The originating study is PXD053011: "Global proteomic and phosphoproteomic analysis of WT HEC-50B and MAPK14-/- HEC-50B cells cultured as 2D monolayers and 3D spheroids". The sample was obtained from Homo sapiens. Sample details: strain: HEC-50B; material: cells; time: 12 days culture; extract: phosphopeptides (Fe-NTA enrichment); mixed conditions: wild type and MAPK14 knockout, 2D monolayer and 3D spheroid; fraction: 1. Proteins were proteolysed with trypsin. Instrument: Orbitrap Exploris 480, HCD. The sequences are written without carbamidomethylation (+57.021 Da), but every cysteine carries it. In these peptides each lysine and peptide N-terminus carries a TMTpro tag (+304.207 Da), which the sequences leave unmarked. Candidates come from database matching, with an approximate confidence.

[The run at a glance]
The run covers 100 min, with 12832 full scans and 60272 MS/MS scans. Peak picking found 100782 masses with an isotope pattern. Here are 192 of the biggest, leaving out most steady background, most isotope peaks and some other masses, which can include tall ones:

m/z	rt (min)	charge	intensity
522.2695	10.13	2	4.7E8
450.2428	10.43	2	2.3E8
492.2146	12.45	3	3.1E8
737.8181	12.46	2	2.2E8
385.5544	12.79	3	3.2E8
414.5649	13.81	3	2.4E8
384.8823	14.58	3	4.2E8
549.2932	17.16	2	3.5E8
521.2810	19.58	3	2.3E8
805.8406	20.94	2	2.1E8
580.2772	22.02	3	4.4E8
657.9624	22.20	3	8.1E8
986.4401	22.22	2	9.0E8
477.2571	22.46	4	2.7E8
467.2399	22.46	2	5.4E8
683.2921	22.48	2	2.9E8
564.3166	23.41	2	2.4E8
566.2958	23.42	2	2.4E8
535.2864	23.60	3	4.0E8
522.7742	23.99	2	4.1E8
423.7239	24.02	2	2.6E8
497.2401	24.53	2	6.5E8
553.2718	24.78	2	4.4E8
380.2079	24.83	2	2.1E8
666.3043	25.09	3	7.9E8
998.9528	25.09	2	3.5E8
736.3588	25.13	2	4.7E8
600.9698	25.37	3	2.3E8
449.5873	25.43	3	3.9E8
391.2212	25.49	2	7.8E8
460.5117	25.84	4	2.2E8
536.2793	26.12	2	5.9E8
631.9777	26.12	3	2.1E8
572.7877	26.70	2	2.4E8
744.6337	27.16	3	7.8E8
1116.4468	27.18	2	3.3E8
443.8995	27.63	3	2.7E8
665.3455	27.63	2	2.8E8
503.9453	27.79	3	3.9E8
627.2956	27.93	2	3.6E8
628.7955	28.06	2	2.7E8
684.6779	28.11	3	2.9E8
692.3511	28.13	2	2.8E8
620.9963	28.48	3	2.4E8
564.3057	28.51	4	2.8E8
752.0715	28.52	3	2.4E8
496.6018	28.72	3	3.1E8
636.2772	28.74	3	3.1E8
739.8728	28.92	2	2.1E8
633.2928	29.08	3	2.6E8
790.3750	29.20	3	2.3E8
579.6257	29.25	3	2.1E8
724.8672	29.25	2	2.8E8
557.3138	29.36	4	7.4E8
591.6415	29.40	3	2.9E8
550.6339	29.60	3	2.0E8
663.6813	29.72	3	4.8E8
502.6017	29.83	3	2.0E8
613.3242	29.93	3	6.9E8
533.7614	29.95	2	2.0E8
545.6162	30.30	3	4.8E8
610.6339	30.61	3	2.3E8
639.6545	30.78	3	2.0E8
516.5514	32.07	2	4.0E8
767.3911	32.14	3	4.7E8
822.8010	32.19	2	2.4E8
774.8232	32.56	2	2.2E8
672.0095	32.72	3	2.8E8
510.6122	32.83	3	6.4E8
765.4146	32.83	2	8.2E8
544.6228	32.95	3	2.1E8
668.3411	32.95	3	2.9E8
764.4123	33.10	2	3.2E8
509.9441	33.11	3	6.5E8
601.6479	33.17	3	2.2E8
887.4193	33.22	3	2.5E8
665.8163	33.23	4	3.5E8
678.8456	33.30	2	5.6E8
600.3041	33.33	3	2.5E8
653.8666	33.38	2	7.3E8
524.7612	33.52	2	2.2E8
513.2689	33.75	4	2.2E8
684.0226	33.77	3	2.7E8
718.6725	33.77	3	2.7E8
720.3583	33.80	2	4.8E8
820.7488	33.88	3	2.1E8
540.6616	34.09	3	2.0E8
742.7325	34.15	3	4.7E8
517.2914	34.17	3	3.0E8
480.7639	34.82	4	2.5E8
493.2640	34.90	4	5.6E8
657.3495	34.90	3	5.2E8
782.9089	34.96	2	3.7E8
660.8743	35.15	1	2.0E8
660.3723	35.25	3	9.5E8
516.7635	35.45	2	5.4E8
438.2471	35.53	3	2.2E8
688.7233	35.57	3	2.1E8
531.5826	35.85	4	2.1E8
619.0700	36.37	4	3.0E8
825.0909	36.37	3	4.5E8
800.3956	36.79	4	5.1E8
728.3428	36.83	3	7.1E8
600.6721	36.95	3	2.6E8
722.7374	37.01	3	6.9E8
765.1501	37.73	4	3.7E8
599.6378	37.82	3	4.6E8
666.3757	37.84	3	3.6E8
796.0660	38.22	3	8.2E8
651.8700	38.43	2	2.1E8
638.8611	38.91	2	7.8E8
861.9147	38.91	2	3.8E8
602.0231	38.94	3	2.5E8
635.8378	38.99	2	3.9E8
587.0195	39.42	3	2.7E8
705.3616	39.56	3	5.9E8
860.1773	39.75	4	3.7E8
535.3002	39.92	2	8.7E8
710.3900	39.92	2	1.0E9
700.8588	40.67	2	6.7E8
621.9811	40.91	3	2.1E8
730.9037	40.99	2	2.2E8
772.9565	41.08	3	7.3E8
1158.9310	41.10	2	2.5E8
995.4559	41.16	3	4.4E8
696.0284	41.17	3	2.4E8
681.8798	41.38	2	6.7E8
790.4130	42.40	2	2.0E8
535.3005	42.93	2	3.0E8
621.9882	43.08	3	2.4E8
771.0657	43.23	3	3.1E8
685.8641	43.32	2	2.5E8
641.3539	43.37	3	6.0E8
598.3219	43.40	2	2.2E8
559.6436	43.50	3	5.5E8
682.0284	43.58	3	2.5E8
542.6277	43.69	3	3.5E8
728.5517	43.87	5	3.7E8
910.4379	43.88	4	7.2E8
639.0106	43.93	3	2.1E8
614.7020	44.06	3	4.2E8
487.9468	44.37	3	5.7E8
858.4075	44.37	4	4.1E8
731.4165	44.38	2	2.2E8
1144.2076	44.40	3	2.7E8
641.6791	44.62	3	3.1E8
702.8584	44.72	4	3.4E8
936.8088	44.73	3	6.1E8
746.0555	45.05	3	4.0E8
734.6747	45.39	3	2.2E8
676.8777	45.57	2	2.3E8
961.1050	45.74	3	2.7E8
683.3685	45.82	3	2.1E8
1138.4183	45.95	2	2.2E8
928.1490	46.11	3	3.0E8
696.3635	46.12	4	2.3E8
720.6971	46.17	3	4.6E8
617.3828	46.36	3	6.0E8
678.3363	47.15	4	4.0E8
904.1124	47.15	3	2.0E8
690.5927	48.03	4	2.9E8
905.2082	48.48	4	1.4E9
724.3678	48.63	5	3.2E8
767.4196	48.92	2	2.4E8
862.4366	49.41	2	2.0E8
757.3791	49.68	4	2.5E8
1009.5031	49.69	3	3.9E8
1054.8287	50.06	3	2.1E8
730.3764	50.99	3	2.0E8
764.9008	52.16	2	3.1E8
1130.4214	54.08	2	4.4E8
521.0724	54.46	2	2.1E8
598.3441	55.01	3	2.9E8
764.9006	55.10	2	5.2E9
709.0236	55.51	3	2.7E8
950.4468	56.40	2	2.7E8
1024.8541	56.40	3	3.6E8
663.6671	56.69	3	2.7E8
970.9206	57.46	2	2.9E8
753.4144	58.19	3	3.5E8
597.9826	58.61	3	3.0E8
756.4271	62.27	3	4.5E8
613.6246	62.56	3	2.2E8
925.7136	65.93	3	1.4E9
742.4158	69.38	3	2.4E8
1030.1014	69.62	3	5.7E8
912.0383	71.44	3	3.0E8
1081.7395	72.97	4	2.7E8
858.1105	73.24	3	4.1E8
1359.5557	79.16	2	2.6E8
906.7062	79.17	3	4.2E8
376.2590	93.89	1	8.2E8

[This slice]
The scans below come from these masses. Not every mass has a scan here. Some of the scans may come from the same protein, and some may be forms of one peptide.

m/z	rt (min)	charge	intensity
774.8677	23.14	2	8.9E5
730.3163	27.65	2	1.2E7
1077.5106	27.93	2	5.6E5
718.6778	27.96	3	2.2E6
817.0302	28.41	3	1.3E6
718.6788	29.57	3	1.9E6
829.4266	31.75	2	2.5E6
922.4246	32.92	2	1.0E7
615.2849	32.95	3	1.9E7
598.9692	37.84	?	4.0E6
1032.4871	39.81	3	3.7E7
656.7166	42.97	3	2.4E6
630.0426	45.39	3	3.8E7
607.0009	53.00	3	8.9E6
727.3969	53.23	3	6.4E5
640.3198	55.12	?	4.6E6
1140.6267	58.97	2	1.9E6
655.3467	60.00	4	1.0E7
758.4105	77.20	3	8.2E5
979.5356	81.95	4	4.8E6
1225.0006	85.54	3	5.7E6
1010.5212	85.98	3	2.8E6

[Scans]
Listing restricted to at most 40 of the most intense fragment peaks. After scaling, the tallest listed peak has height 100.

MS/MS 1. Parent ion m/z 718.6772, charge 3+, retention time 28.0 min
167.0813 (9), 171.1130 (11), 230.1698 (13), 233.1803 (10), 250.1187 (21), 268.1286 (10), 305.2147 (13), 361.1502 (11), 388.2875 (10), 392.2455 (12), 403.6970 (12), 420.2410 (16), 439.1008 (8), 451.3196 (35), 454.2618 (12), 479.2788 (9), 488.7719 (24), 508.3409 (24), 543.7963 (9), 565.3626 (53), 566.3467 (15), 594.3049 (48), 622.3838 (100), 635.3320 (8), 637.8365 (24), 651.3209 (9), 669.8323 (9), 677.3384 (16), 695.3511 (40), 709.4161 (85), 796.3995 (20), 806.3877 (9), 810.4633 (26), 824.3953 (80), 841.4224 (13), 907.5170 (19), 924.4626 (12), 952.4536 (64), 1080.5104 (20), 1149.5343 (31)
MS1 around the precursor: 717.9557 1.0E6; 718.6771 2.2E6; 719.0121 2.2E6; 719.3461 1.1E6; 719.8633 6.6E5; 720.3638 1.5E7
Peptide: SSDTEQQS[+79.9663]PTSGGGK
Certainty: 0.99
Ion assignments: {"whole tag": 305.2147, "b1": 392.2455, "y1": 451.3196, "y7++": 454.2618, "b2": 479.2788, "y8-H3PO4++": 488.7719, "y2": 508.3409, "y3": 565.3626, "b3": 594.3049, "y4": 622.3838, "b4-H2O": 677.3384, "b4": 695.3511, "y5": 709.4161, "a5": 796.3995, "b5-H2O": 806.3877, "y6": 810.4633, "b5": 824.3953, "y7": 907.5170, "a6": 924.4626, "b6": 952.4536, "b7": 1080.5104, "b8-H3PO4": 1149.5343}

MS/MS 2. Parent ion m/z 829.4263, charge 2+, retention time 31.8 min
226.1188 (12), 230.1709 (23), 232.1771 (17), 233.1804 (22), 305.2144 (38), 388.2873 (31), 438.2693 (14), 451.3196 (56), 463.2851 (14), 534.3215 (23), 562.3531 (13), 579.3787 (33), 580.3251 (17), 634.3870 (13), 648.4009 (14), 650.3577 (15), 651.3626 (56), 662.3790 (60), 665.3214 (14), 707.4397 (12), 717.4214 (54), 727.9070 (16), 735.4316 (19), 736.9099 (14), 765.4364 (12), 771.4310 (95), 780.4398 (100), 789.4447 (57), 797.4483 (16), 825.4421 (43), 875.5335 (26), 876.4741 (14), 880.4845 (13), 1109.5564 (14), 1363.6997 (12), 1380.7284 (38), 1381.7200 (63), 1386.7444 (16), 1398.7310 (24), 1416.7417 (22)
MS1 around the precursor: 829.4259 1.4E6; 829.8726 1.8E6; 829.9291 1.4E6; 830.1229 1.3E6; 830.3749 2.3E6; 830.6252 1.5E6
Peptide: GTAQYSS[+79.9663]QK
Certainty: 0.75
Alternatives: GTAQYS[+79.9663]SQK 0.20
Localization is not certain.
Ion assignments under the best match: {"whole tag": 305.2144, "y1": 451.3196, "b2": 463.2851, "b3": 534.3215, "y2-NH3": 562.3531, "y2": 579.3787, "a4": 634.3870, "y3-H3PO4": 648.4009, "b4": 662.3790, "y4-H3PO4": 735.4316, "parent-H3PO4++": 780.4398, "a5": 797.4483, "b5": 825.4421, "b8-H3PO4": 1109.5564}

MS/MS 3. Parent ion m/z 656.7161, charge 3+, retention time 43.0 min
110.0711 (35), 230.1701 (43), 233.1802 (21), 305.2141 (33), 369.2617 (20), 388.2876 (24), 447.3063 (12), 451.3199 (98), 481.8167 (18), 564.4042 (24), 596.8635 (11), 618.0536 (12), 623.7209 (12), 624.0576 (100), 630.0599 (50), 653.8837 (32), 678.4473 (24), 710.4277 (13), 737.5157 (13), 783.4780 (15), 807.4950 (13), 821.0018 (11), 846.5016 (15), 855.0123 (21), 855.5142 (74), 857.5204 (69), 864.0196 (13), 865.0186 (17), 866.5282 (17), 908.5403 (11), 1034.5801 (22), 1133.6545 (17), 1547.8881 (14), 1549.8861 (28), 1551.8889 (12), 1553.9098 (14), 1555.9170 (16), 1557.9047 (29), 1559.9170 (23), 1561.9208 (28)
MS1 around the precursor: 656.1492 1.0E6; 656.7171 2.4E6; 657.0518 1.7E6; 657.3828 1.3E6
Peptide: KVGS[+79.9663]TENIK
Certainty: 0.99
Ion assignments: {"whole tag": 305.2141, "b1++": 369.2617, "b3++": 447.3063, "y1": 451.3199, "b4-H3PO4++": 481.8167, "y2": 564.4042, "b6-H3PO4++": 596.8635, "parent-H3PO4+++": 624.0576, "b7-H3PO4++": 653.8837, "y3": 678.4473, "b8-H3PO4++": 710.4277, "b1": 737.5157, "y4": 807.4950, "y5": 908.5403, "y7-H3PO4": 1034.5801, "y8-H3PO4": 1133.6545}

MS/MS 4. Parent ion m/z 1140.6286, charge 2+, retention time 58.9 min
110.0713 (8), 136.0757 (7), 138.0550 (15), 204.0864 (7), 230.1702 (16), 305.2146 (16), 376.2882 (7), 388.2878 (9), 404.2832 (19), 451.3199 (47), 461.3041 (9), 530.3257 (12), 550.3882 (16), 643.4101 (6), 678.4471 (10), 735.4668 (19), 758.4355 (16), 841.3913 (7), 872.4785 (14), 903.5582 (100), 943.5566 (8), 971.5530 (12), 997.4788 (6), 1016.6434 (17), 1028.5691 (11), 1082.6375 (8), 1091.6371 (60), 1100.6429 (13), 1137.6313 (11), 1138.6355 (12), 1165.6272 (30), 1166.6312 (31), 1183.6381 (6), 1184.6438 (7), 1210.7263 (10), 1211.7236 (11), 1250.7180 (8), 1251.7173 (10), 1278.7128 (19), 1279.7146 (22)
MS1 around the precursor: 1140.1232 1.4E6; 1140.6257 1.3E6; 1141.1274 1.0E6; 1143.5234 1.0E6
Peptide: VGS[+79.9663]LDNVGHLPAGGAVK at M+1
Certainty: 0.99
Ion assignments: {"H immonium": 110.0713, "whole tag": 305.2146, "a1": 376.2882, "b1": 404.2832, "y1": 451.3199, "b2": 461.3041, "b3-H3PO4": 530.3257, "y2": 550.3882, "b4-H3PO4": 643.4101, "y4": 678.4471, "y5": 735.4668, "b5-H3PO4": 758.4355, "b6-H3PO4": 872.4785, "y7": 903.5582, "b7-H3PO4": 971.5530, "y8": 1016.6434, "b8-H3PO4": 1028.5691, "b9-H3PO4": 1165.6272, "b9-H3PO4 isotope": 1166.6312, "y10": 1210.7263, "y10 isotope": 1211.7236, "b10-H3PO4": 1278.7128, "b10-H3PO4 isotope": 1279.7146}

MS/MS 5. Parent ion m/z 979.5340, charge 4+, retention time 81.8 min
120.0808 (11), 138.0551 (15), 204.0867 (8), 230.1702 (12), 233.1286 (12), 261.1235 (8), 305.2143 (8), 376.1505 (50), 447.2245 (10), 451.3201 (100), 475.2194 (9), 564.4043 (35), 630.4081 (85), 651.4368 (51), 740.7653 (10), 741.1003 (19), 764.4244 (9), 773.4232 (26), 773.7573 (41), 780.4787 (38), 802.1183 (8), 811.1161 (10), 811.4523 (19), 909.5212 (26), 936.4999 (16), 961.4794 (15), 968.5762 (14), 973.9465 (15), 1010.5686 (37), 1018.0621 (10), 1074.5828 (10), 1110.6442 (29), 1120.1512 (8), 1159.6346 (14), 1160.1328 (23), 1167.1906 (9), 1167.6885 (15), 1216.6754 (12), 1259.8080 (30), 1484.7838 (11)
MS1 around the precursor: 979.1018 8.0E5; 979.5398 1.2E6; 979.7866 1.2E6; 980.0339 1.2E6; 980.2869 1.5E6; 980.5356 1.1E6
Peptide: SRLPKS[+79.9663]PPYTAFLGNLPYDVTEESIK
Certainty: 0.80
Alternatives: S[+79.9663]RLPKSPPYTAFLGNLPYDVTEESIK 0.10
Localization is not certain.
Ion assignments under the best match: {"F immonium": 120.0808, "internal PY-CO": 233.1286, "internal PY": 261.1235, "whole tag": 305.2143, "internal PYD": 376.1505, "y1": 451.3201, "internal PYDV": 475.2194, "y2": 564.4043, "b6-H3PO4++": 630.4081, "y3": 651.4368, "b15+++": 773.4232, "b15+++ isotope": 773.7573, "y4": 780.4787, "b16+++": 811.1161, "b16+++ isotope": 811.4523, "y5": 909.5212, "b12-H3PO4++": 968.5762, "y6": 1010.5686, "b15-H3PO4++": 1110.6442, "b15++": 1159.6346, "b15++ isotope": 1160.1328, "b16-H3PO4++": 1167.1906, "b16-H3PO4++ isotope": 1167.6885, "b6-H3PO4": 1259.8080, "y10": 1484.7838}

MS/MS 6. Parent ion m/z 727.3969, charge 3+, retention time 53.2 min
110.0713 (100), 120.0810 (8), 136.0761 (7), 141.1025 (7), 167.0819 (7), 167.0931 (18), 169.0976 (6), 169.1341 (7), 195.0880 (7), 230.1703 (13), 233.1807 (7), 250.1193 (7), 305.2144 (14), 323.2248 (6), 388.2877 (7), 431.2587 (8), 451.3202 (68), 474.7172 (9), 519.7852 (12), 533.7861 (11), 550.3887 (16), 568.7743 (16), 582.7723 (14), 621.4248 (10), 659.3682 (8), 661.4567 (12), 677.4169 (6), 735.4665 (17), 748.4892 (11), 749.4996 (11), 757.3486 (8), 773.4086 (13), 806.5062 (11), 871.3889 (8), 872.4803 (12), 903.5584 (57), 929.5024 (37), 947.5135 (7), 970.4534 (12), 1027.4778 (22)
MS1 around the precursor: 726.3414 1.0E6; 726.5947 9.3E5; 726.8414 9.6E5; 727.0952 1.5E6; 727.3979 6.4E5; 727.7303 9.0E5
Peptide: GS[+79.9663]LDNVGHLPAGGAVK
Certainty: 0.99
Ion assignments: {"H immonium": 110.0713, "internal PA-CO": 141.1025, "internal GH-CO": 167.0931, "internal PA": 169.0976, "internal GH": 195.0880, "whole tag": 305.2144, "b2-H3PO4": 431.2587, "y1": 451.3202, "b8-H3PO4++": 533.7861, "y2": 550.3887, "b8++": 582.7723, "y3": 621.4248, "b4-H3PO4": 659.3682, "y5": 735.4665, "b4": 757.3486, "b5-H3PO4": 773.4086, "y6": 806.5062, "b5": 871.3889, "b6-H3PO4": 872.4803, "y7": 903.5584, "b7-H3PO4": 929.5024, "b6": 970.4534, "b7": 1027.4778}

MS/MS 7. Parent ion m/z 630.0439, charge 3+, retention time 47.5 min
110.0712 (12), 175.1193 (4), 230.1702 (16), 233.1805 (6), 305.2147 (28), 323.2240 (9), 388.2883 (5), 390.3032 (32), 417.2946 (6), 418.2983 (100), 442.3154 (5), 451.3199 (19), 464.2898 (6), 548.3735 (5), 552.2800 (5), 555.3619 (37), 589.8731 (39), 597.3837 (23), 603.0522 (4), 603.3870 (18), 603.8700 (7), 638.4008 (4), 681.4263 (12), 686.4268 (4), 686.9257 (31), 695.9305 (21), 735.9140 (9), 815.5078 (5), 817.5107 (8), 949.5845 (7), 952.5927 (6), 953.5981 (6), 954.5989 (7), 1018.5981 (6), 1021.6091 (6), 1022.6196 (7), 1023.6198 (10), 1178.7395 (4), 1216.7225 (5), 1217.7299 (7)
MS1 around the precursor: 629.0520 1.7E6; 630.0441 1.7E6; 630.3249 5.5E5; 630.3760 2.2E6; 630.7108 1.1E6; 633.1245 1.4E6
Peptide: LPPS[+79.9663]PEKK
Certainty: 0.99
Ion assignments: {"whole tag": 305.2147, "a1": 390.3032, "b1": 418.2983, "y2++": 442.3154, "y1": 451.3199, "y4++": 555.3619, "y5-H3PO4++": 589.8731, "parent-H3PO4+++": 597.3837, "y6-H3PO4++": 638.4008, "b4-H3PO4": 681.4263, "y7-H3PO4++": 686.9257, "y7++": 735.9140, "y5-H3PO4": 1178.7395}

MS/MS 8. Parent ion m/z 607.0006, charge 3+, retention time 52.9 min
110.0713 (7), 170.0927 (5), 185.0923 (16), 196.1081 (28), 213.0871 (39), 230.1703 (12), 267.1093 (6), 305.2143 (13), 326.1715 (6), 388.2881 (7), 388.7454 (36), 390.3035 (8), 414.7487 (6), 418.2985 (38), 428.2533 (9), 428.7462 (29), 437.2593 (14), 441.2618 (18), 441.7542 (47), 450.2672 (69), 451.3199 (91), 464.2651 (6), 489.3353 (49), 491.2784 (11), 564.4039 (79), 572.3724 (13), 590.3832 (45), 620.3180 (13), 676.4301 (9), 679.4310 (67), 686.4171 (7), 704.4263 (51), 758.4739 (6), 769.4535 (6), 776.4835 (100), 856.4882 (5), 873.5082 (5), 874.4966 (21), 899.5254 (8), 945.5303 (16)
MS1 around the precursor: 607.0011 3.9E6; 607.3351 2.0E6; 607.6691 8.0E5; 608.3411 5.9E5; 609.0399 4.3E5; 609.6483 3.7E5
Peptide: LATNTS[+79.9663]APDLK
Certainty: 0.65
Alternatives: LATNT[+79.9663]SAPDLK 0.30
Localization is not certain.
Ion assignments under the best match: {"internal PD-CO": 185.0923, "internal PD": 213.0871, "whole tag": 305.2143, "internal PDL": 326.1715, "y4++": 388.7454, "a1": 390.3035, "b1": 418.2985, "y1": 451.3199, "b2": 489.3353, "y2": 564.4039, "b3-H2O": 572.3724, "b3": 590.3832, "a4": 676.4301, "y3": 679.4310, "b4-H2O": 686.4171, "b4": 704.4263, "y4-H2O": 758.4739, "y4": 776.4835, "b6-H3PO4": 874.4966, "b7-H3PO4": 945.5303}

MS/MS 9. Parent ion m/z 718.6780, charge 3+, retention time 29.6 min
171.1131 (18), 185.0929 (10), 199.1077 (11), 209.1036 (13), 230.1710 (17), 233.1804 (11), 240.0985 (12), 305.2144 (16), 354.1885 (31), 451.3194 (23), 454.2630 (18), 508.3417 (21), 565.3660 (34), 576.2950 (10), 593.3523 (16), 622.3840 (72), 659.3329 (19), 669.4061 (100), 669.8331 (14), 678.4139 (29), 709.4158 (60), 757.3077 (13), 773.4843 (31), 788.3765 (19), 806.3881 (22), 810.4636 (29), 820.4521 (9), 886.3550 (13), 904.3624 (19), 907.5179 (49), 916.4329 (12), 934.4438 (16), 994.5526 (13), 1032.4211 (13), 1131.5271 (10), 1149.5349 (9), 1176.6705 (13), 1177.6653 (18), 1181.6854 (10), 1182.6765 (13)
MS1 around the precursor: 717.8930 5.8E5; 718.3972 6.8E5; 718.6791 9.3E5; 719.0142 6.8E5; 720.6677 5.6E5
The same precursor as scan 1, but 2 min later. A modification may sit on another residue here, which would move the fragments between the two sites. Recurring here: scan 1's y1, y2, y3, y4, y5, y6, y7 and y7++.
Peptide: SS[+79.9663]DTEQQSPTSGGGK
Certainty: 0.65
Alternatives: S[+79.9663]SDTEQQSPTSGGGK 0.30
Localization is not certain.
Ion assignments under the best match: {"internal PT-CO": 171.1131, "internal SP": 185.0929, "internal PT": 199.1077, "whole tag": 305.2144, "y1": 451.3194, "y7++": 454.2630, "y2": 508.3417, "y3": 565.3660, "b3-H3PO4": 576.2950, "y4": 622.3840, "y5": 709.4158, "b4-H2O": 757.3077, "b5-H3PO4": 806.3881, "y6": 810.4636, "b5-H2O": 886.3550, "b5": 904.3624, "y7": 907.5179, "b6-H3PO4": 934.4438, "y8": 994.5526, "b6": 1032.4211, "b8-H3PO4": 1149.5349}

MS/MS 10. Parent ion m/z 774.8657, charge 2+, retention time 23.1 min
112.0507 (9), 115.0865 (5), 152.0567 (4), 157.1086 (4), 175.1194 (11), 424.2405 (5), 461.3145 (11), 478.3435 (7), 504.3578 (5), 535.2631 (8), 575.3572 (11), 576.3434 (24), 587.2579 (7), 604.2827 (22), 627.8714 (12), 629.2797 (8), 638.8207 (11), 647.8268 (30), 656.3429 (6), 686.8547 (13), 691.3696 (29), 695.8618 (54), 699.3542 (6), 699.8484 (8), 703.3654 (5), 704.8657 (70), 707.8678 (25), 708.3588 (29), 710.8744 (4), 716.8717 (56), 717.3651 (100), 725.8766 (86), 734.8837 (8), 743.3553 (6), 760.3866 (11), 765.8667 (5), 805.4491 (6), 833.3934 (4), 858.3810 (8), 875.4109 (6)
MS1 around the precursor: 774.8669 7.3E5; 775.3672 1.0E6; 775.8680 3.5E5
Peptide: RDDRS[+79.9663]WSSR
Certainty: 0.75
Alternatives: RDDRSWSS[+79.9663]R 0.15; RDDRSWS[+79.9663]SR 0.05
Localization is not certain.
Ion assignments under the best match: {"y1-H2O": 157.1086, "y1": 175.1194, "b4++": 424.2405, "b1": 461.3145, "y4": 535.2631, "b2": 576.3434, "y5-H3PO4": 604.2827, "b8-H3PO4++": 638.8207, "b3": 691.3696, "parent-H3PO4++": 725.8766, "y6-H3PO4": 760.3866, "parent-H2O++": 765.8667, "y7-H3PO4": 875.4109}

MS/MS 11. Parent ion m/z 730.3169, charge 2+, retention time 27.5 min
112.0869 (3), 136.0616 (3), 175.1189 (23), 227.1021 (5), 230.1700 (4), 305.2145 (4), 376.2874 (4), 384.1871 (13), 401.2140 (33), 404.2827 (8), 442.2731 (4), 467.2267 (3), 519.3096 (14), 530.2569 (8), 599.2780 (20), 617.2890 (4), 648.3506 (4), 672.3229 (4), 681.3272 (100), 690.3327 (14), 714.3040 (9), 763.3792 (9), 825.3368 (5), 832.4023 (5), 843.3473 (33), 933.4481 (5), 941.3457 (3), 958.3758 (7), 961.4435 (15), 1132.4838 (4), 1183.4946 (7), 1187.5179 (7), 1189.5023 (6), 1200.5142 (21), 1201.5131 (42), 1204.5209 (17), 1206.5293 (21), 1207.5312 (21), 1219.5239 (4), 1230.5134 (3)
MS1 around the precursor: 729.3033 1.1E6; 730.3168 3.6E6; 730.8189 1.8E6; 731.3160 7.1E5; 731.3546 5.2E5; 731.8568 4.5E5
Peptide: VDEDS[+79.9663]EPER
Certainty: 0.99
Ion assignments: {"R-NH3 immonium": 112.0869, "y1": 175.1189, "internal EP": 227.1021, "whole tag": 305.2145, "a1": 376.2874, "y3-NH3": 384.1871, "y3": 401.2140, "b1": 404.2827, "b2": 519.3096, "y4": 530.2569, "y5-H3PO4": 599.2780, "b3": 648.3506, "parent-H3PO4++": 681.3272, "y6-H3PO4": 714.3040, "b4": 763.3792, "b5-H3PO4": 832.4023, "y7-H3PO4": 843.3473, "y8-H3PO4": 958.3758, "b6-H3PO4": 961.4435}

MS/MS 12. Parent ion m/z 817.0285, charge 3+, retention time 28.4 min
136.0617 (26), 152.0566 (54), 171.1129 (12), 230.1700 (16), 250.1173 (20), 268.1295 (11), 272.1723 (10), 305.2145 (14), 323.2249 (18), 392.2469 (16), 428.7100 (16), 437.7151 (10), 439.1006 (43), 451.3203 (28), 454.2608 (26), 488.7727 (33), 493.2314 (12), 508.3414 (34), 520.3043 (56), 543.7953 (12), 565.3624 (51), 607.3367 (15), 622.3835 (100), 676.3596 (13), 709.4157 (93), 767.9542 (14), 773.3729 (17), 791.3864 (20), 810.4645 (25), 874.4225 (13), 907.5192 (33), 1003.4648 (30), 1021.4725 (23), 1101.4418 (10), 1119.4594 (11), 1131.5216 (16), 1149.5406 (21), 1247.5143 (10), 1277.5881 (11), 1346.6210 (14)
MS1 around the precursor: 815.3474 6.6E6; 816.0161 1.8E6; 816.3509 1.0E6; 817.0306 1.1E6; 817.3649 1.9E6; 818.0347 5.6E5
Relative to scan 1, this peptide measures about 295.05 Da heavier. Recurring here: scan 1's y1, y2, y3, y4, y5, y6, y7 and y7++. Shifted by that mass: scan 1's b5 to 1119.4594 (b7 here), b6 to 1247.5143 (b8 here).
Peptide: SQSS[+79.9663]DTEQQS[+79.9663]PTSGGGK
Certainty: 0.90
Alternatives: SQSSDT[+79.9663]EQQS[+79.9663]PTSGGGK 0.05
Localization is not certain.
Ion assignments under the best match: {"whole tag": 305.2145, "b1": 392.2469, "y1": 451.3203, "y7++": 454.2608, "y8-H3PO4++": 488.7727, "y2": 508.3414, "b2": 520.3043, "y3": 565.3624, "b3": 607.3367, "y4": 622.3835, "b4-H3PO4": 676.3596, "y5": 709.4157, "b5-H3PO4": 791.3864, "y6": 810.4645, "y7": 907.5192, "b7-H3PO4": 1021.4725, "b7-H2O": 1101.4418, "b7": 1119.4594, "b8-H3PO4": 1149.5406, "b8": 1247.5143, "b9-H3PO4": 1277.5881}

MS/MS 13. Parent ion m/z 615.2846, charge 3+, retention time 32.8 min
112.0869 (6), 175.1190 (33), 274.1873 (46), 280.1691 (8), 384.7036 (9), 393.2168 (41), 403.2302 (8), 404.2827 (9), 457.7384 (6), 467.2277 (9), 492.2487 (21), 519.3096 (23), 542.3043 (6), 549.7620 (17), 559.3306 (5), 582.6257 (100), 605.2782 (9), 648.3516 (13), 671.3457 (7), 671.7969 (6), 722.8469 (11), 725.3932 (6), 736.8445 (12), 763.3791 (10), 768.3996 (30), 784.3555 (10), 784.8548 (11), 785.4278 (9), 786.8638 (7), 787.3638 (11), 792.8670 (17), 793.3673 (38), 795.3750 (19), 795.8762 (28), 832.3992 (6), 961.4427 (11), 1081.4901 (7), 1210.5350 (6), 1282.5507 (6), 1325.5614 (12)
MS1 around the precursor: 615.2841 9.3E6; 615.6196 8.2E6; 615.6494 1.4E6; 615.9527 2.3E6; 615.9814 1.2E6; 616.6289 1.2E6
Against scan 11, this peptide measures about 384.21 Da heavier. Recurring here: scan 11's b1, b2, b3, b4 and y1. Moved by the same mass: scan 11's y3 to 785.4278 (y6 here).
Peptide: VDEDS[+79.9663]EPEREVR
Certainty: 0.99
Ion assignments: {"R-NH3 immonium": 112.0869, "y1": 175.1190, "y2": 274.1873, "y4++": 280.1691, "y6-NH3++": 384.7036, "y6++": 393.2168, "y3": 403.2302, "b1": 404.2827, "y7++": 457.7384, "y8-H3PO4++": 492.2487, "b2": 519.3096, "y4-NH3": 542.3043, "y9-H3PO4++": 549.7620, "y4": 559.3306, "parent-H3PO4+++": 582.6257, "b3": 648.3516, "y5-NH3": 671.3457, "y11-H3PO4++": 671.7969, "b10-H3PO4++": 736.8445, "b4": 763.3791, "y6-NH3": 768.3996, "y6": 785.4278, "b5-H3PO4": 832.3992, "b6-H3PO4": 961.4427}

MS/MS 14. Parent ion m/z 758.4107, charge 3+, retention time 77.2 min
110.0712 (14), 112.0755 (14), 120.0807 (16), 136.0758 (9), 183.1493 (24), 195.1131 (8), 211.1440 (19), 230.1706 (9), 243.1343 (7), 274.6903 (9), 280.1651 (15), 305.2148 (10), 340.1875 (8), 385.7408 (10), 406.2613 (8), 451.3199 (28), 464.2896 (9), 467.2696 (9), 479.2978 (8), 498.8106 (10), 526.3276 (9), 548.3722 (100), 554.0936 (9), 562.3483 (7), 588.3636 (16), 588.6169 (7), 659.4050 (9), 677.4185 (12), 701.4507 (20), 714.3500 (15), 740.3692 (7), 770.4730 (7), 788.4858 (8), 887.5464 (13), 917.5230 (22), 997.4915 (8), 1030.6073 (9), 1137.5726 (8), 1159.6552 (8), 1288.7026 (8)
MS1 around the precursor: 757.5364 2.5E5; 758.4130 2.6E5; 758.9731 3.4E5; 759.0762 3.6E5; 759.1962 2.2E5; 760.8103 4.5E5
Peptide: TLS[+79.9663]ISELEEPLEPK
Certainty: 0.90
Alternatives: TLSIS[+79.9663]ELEEPLEPK 0.05
Localization is not certain.
Ion assignments under the best match: {"internal PL-CO": 183.1493, "internal PL": 211.1440, "internal EL": 243.1343, "y2++": 274.6903, "whole tag": 305.2148, "internal EPL": 340.1875, "b1": 406.2613, "y1": 451.3199, "y2": 548.3722, "b3-H3PO4": 588.3636, "y3-H2O": 659.4050, "y3": 677.4185, "b4-H3PO4": 701.4507, "b5-H3PO4": 788.4858, "y5": 887.5464, "b6-H3PO4": 917.5230, "b6-H2O": 997.4915, "b7-H3PO4": 1030.6073, "b8-H3PO4": 1159.6552, "b9-H3PO4": 1288.7026}

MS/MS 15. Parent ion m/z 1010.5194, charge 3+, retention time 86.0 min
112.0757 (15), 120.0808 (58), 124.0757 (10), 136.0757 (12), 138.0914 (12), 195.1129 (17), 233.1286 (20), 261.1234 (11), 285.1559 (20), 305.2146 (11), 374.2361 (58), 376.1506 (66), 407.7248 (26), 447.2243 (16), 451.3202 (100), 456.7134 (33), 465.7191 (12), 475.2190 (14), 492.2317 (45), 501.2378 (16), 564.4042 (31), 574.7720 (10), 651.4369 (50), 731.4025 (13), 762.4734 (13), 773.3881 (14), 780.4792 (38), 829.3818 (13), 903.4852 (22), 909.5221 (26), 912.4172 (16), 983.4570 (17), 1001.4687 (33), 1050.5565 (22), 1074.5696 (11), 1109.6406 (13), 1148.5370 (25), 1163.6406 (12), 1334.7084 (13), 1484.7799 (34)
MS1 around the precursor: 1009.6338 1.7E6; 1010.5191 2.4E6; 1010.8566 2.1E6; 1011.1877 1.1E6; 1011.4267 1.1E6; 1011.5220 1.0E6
Peptide: S[+79.9663]PPYTAFLGNLPYDVTEESIK
Certainty: 0.99
Ion assignments: {"F immonium": 120.0808, "Y immonium": 136.0757, "internal PP": 195.1129, "internal PY-CO": 233.1286, "internal PY": 261.1234, "internal LGN": 285.1559, "whole tag": 305.2146, "internal PYD": 376.1506, "y1": 451.3202, "internal PYDV": 475.2190, "y2": 564.4042, "y3": 651.4369, "b4-H3PO4": 731.4025, "y4-H2O": 762.4734, "y4": 780.4792, "b4": 829.3818, "b6-H3PO4": 903.4852, "y5": 909.5221, "b5-H2O": 912.4172, "b6-H2O": 983.4570, "b6": 1001.4687, "y16++": 1050.5565, "y7": 1109.6406, "b7": 1148.5370, "b8-H3PO4": 1163.6406, "b10-H3PO4": 1334.7084, "y10": 1484.7799}

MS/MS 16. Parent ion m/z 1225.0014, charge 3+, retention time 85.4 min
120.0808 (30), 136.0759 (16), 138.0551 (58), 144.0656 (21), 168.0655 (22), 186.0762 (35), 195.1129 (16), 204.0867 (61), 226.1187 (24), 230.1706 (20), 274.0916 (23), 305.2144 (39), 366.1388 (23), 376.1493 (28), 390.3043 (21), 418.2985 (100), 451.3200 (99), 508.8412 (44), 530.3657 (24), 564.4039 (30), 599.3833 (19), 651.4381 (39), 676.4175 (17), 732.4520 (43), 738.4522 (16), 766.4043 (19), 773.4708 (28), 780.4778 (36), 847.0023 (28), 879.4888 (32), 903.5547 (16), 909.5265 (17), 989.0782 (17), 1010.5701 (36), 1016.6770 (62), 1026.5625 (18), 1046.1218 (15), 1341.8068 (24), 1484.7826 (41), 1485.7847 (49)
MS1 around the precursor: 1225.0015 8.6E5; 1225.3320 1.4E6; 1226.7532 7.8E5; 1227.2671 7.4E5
Peptide: LPKS[+79.9663]PPYTAFLGNLPYDVTEESIK at M+1
Certainty: 0.99
Ion assignments: {"F immonium": 120.0808, "Y immonium": 136.0759, "internal PP": 195.1129, "whole tag": 305.2144, "internal PYD": 376.1493, "a1": 390.3043, "b1": 418.2985, "y1": 451.3200, "b4-H3PO4++": 508.8412, "internal PK": 530.3657, "y2": 564.4039, "y3": 651.4381, "b9-H3PO4++": 773.4708, "y4": 780.4778, "b10-H3PO4++": 847.0023, "y5": 909.5265, "b13-H3PO4++": 989.0782, "y6": 1010.5701, "b4-H3PO4": 1016.6770, "y10": 1484.7826, "y10 isotope": 1485.7847}

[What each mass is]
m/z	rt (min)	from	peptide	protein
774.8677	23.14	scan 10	RDDRS[+79.9663]WSSR (site uncertain)	EIF4B
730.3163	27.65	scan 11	VDEDS[+79.9663]EPER	USP39
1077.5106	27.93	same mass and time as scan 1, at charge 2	SSDTEQQS[+79.9663]PTSGGGK	EIF4B
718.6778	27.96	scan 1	SSDTEQQS[+79.9663]PTSGGGK	EIF4B
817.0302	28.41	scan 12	SQSS[+79.9663]DTEQQS[+79.9663]PTSGGGK (site uncertain)	EIF4B
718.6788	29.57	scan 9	SS[+79.9663]DTEQQSPTSGGGK (site uncertain)	EIF4B
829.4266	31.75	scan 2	GTAQYSS[+79.9663]QK (site uncertain)	PKP2
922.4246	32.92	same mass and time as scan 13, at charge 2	VDEDS[+79.9663]EPEREVR	USP39
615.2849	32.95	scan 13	VDEDS[+79.9663]EPEREVR	USP39
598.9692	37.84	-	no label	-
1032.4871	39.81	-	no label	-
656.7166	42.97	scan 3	KVGS[+79.9663]TENIK	MAP4
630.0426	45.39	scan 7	LPPS[+79.9663]PEKK	MAP4
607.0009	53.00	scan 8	LATNTS[+79.9663]APDLK (site uncertain)	MAP4
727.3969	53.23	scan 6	GS[+79.9663]LDNVGHLPAGGAVK	MAP4
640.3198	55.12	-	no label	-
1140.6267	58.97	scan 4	VGS[+79.9663]LDNVGHLPAGGAVK at M+1	MAP4
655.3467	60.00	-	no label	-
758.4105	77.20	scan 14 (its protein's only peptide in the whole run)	TLS[+79.9663]ISELEEPLEPK (site uncertain)	XKR5 (rests on one peptide)
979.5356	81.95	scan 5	SRLPKS[+79.9663]PPYTAFLGNLPYDVTEESIK (site uncertain)	EIF4B
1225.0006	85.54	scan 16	LPKS[+79.9663]PPYTAFLGNLPYDVTEESIK at M+1	EIF4B
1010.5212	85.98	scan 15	S[+79.9663]PPYTAFLGNLPYDVTEESIK	EIF4B

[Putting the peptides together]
- Scans 1, 5, 9, 10, 12, 15 and 16: 6 peptides of Eukaryotic translation initiation factor 4B (EIF4B, P23588). These scans cover residues 88-113, 305-313 and 495-511 of its 611 residues.
- Scans 3, 4, 6, 7 and 8: 5 peptides of Microtubule-associated protein 4 (MAP4, P27816). These scans cover residues 693-700, 923-933, 938-946 and 1071-1087 of its 1152 residues.
- Scans 11 and 13: 2 peptides of Ubiquitin carboxyl-terminal hydrolase 39 (USP39, Q53GS9). These scans cover residues 78-89 of its 565 residues.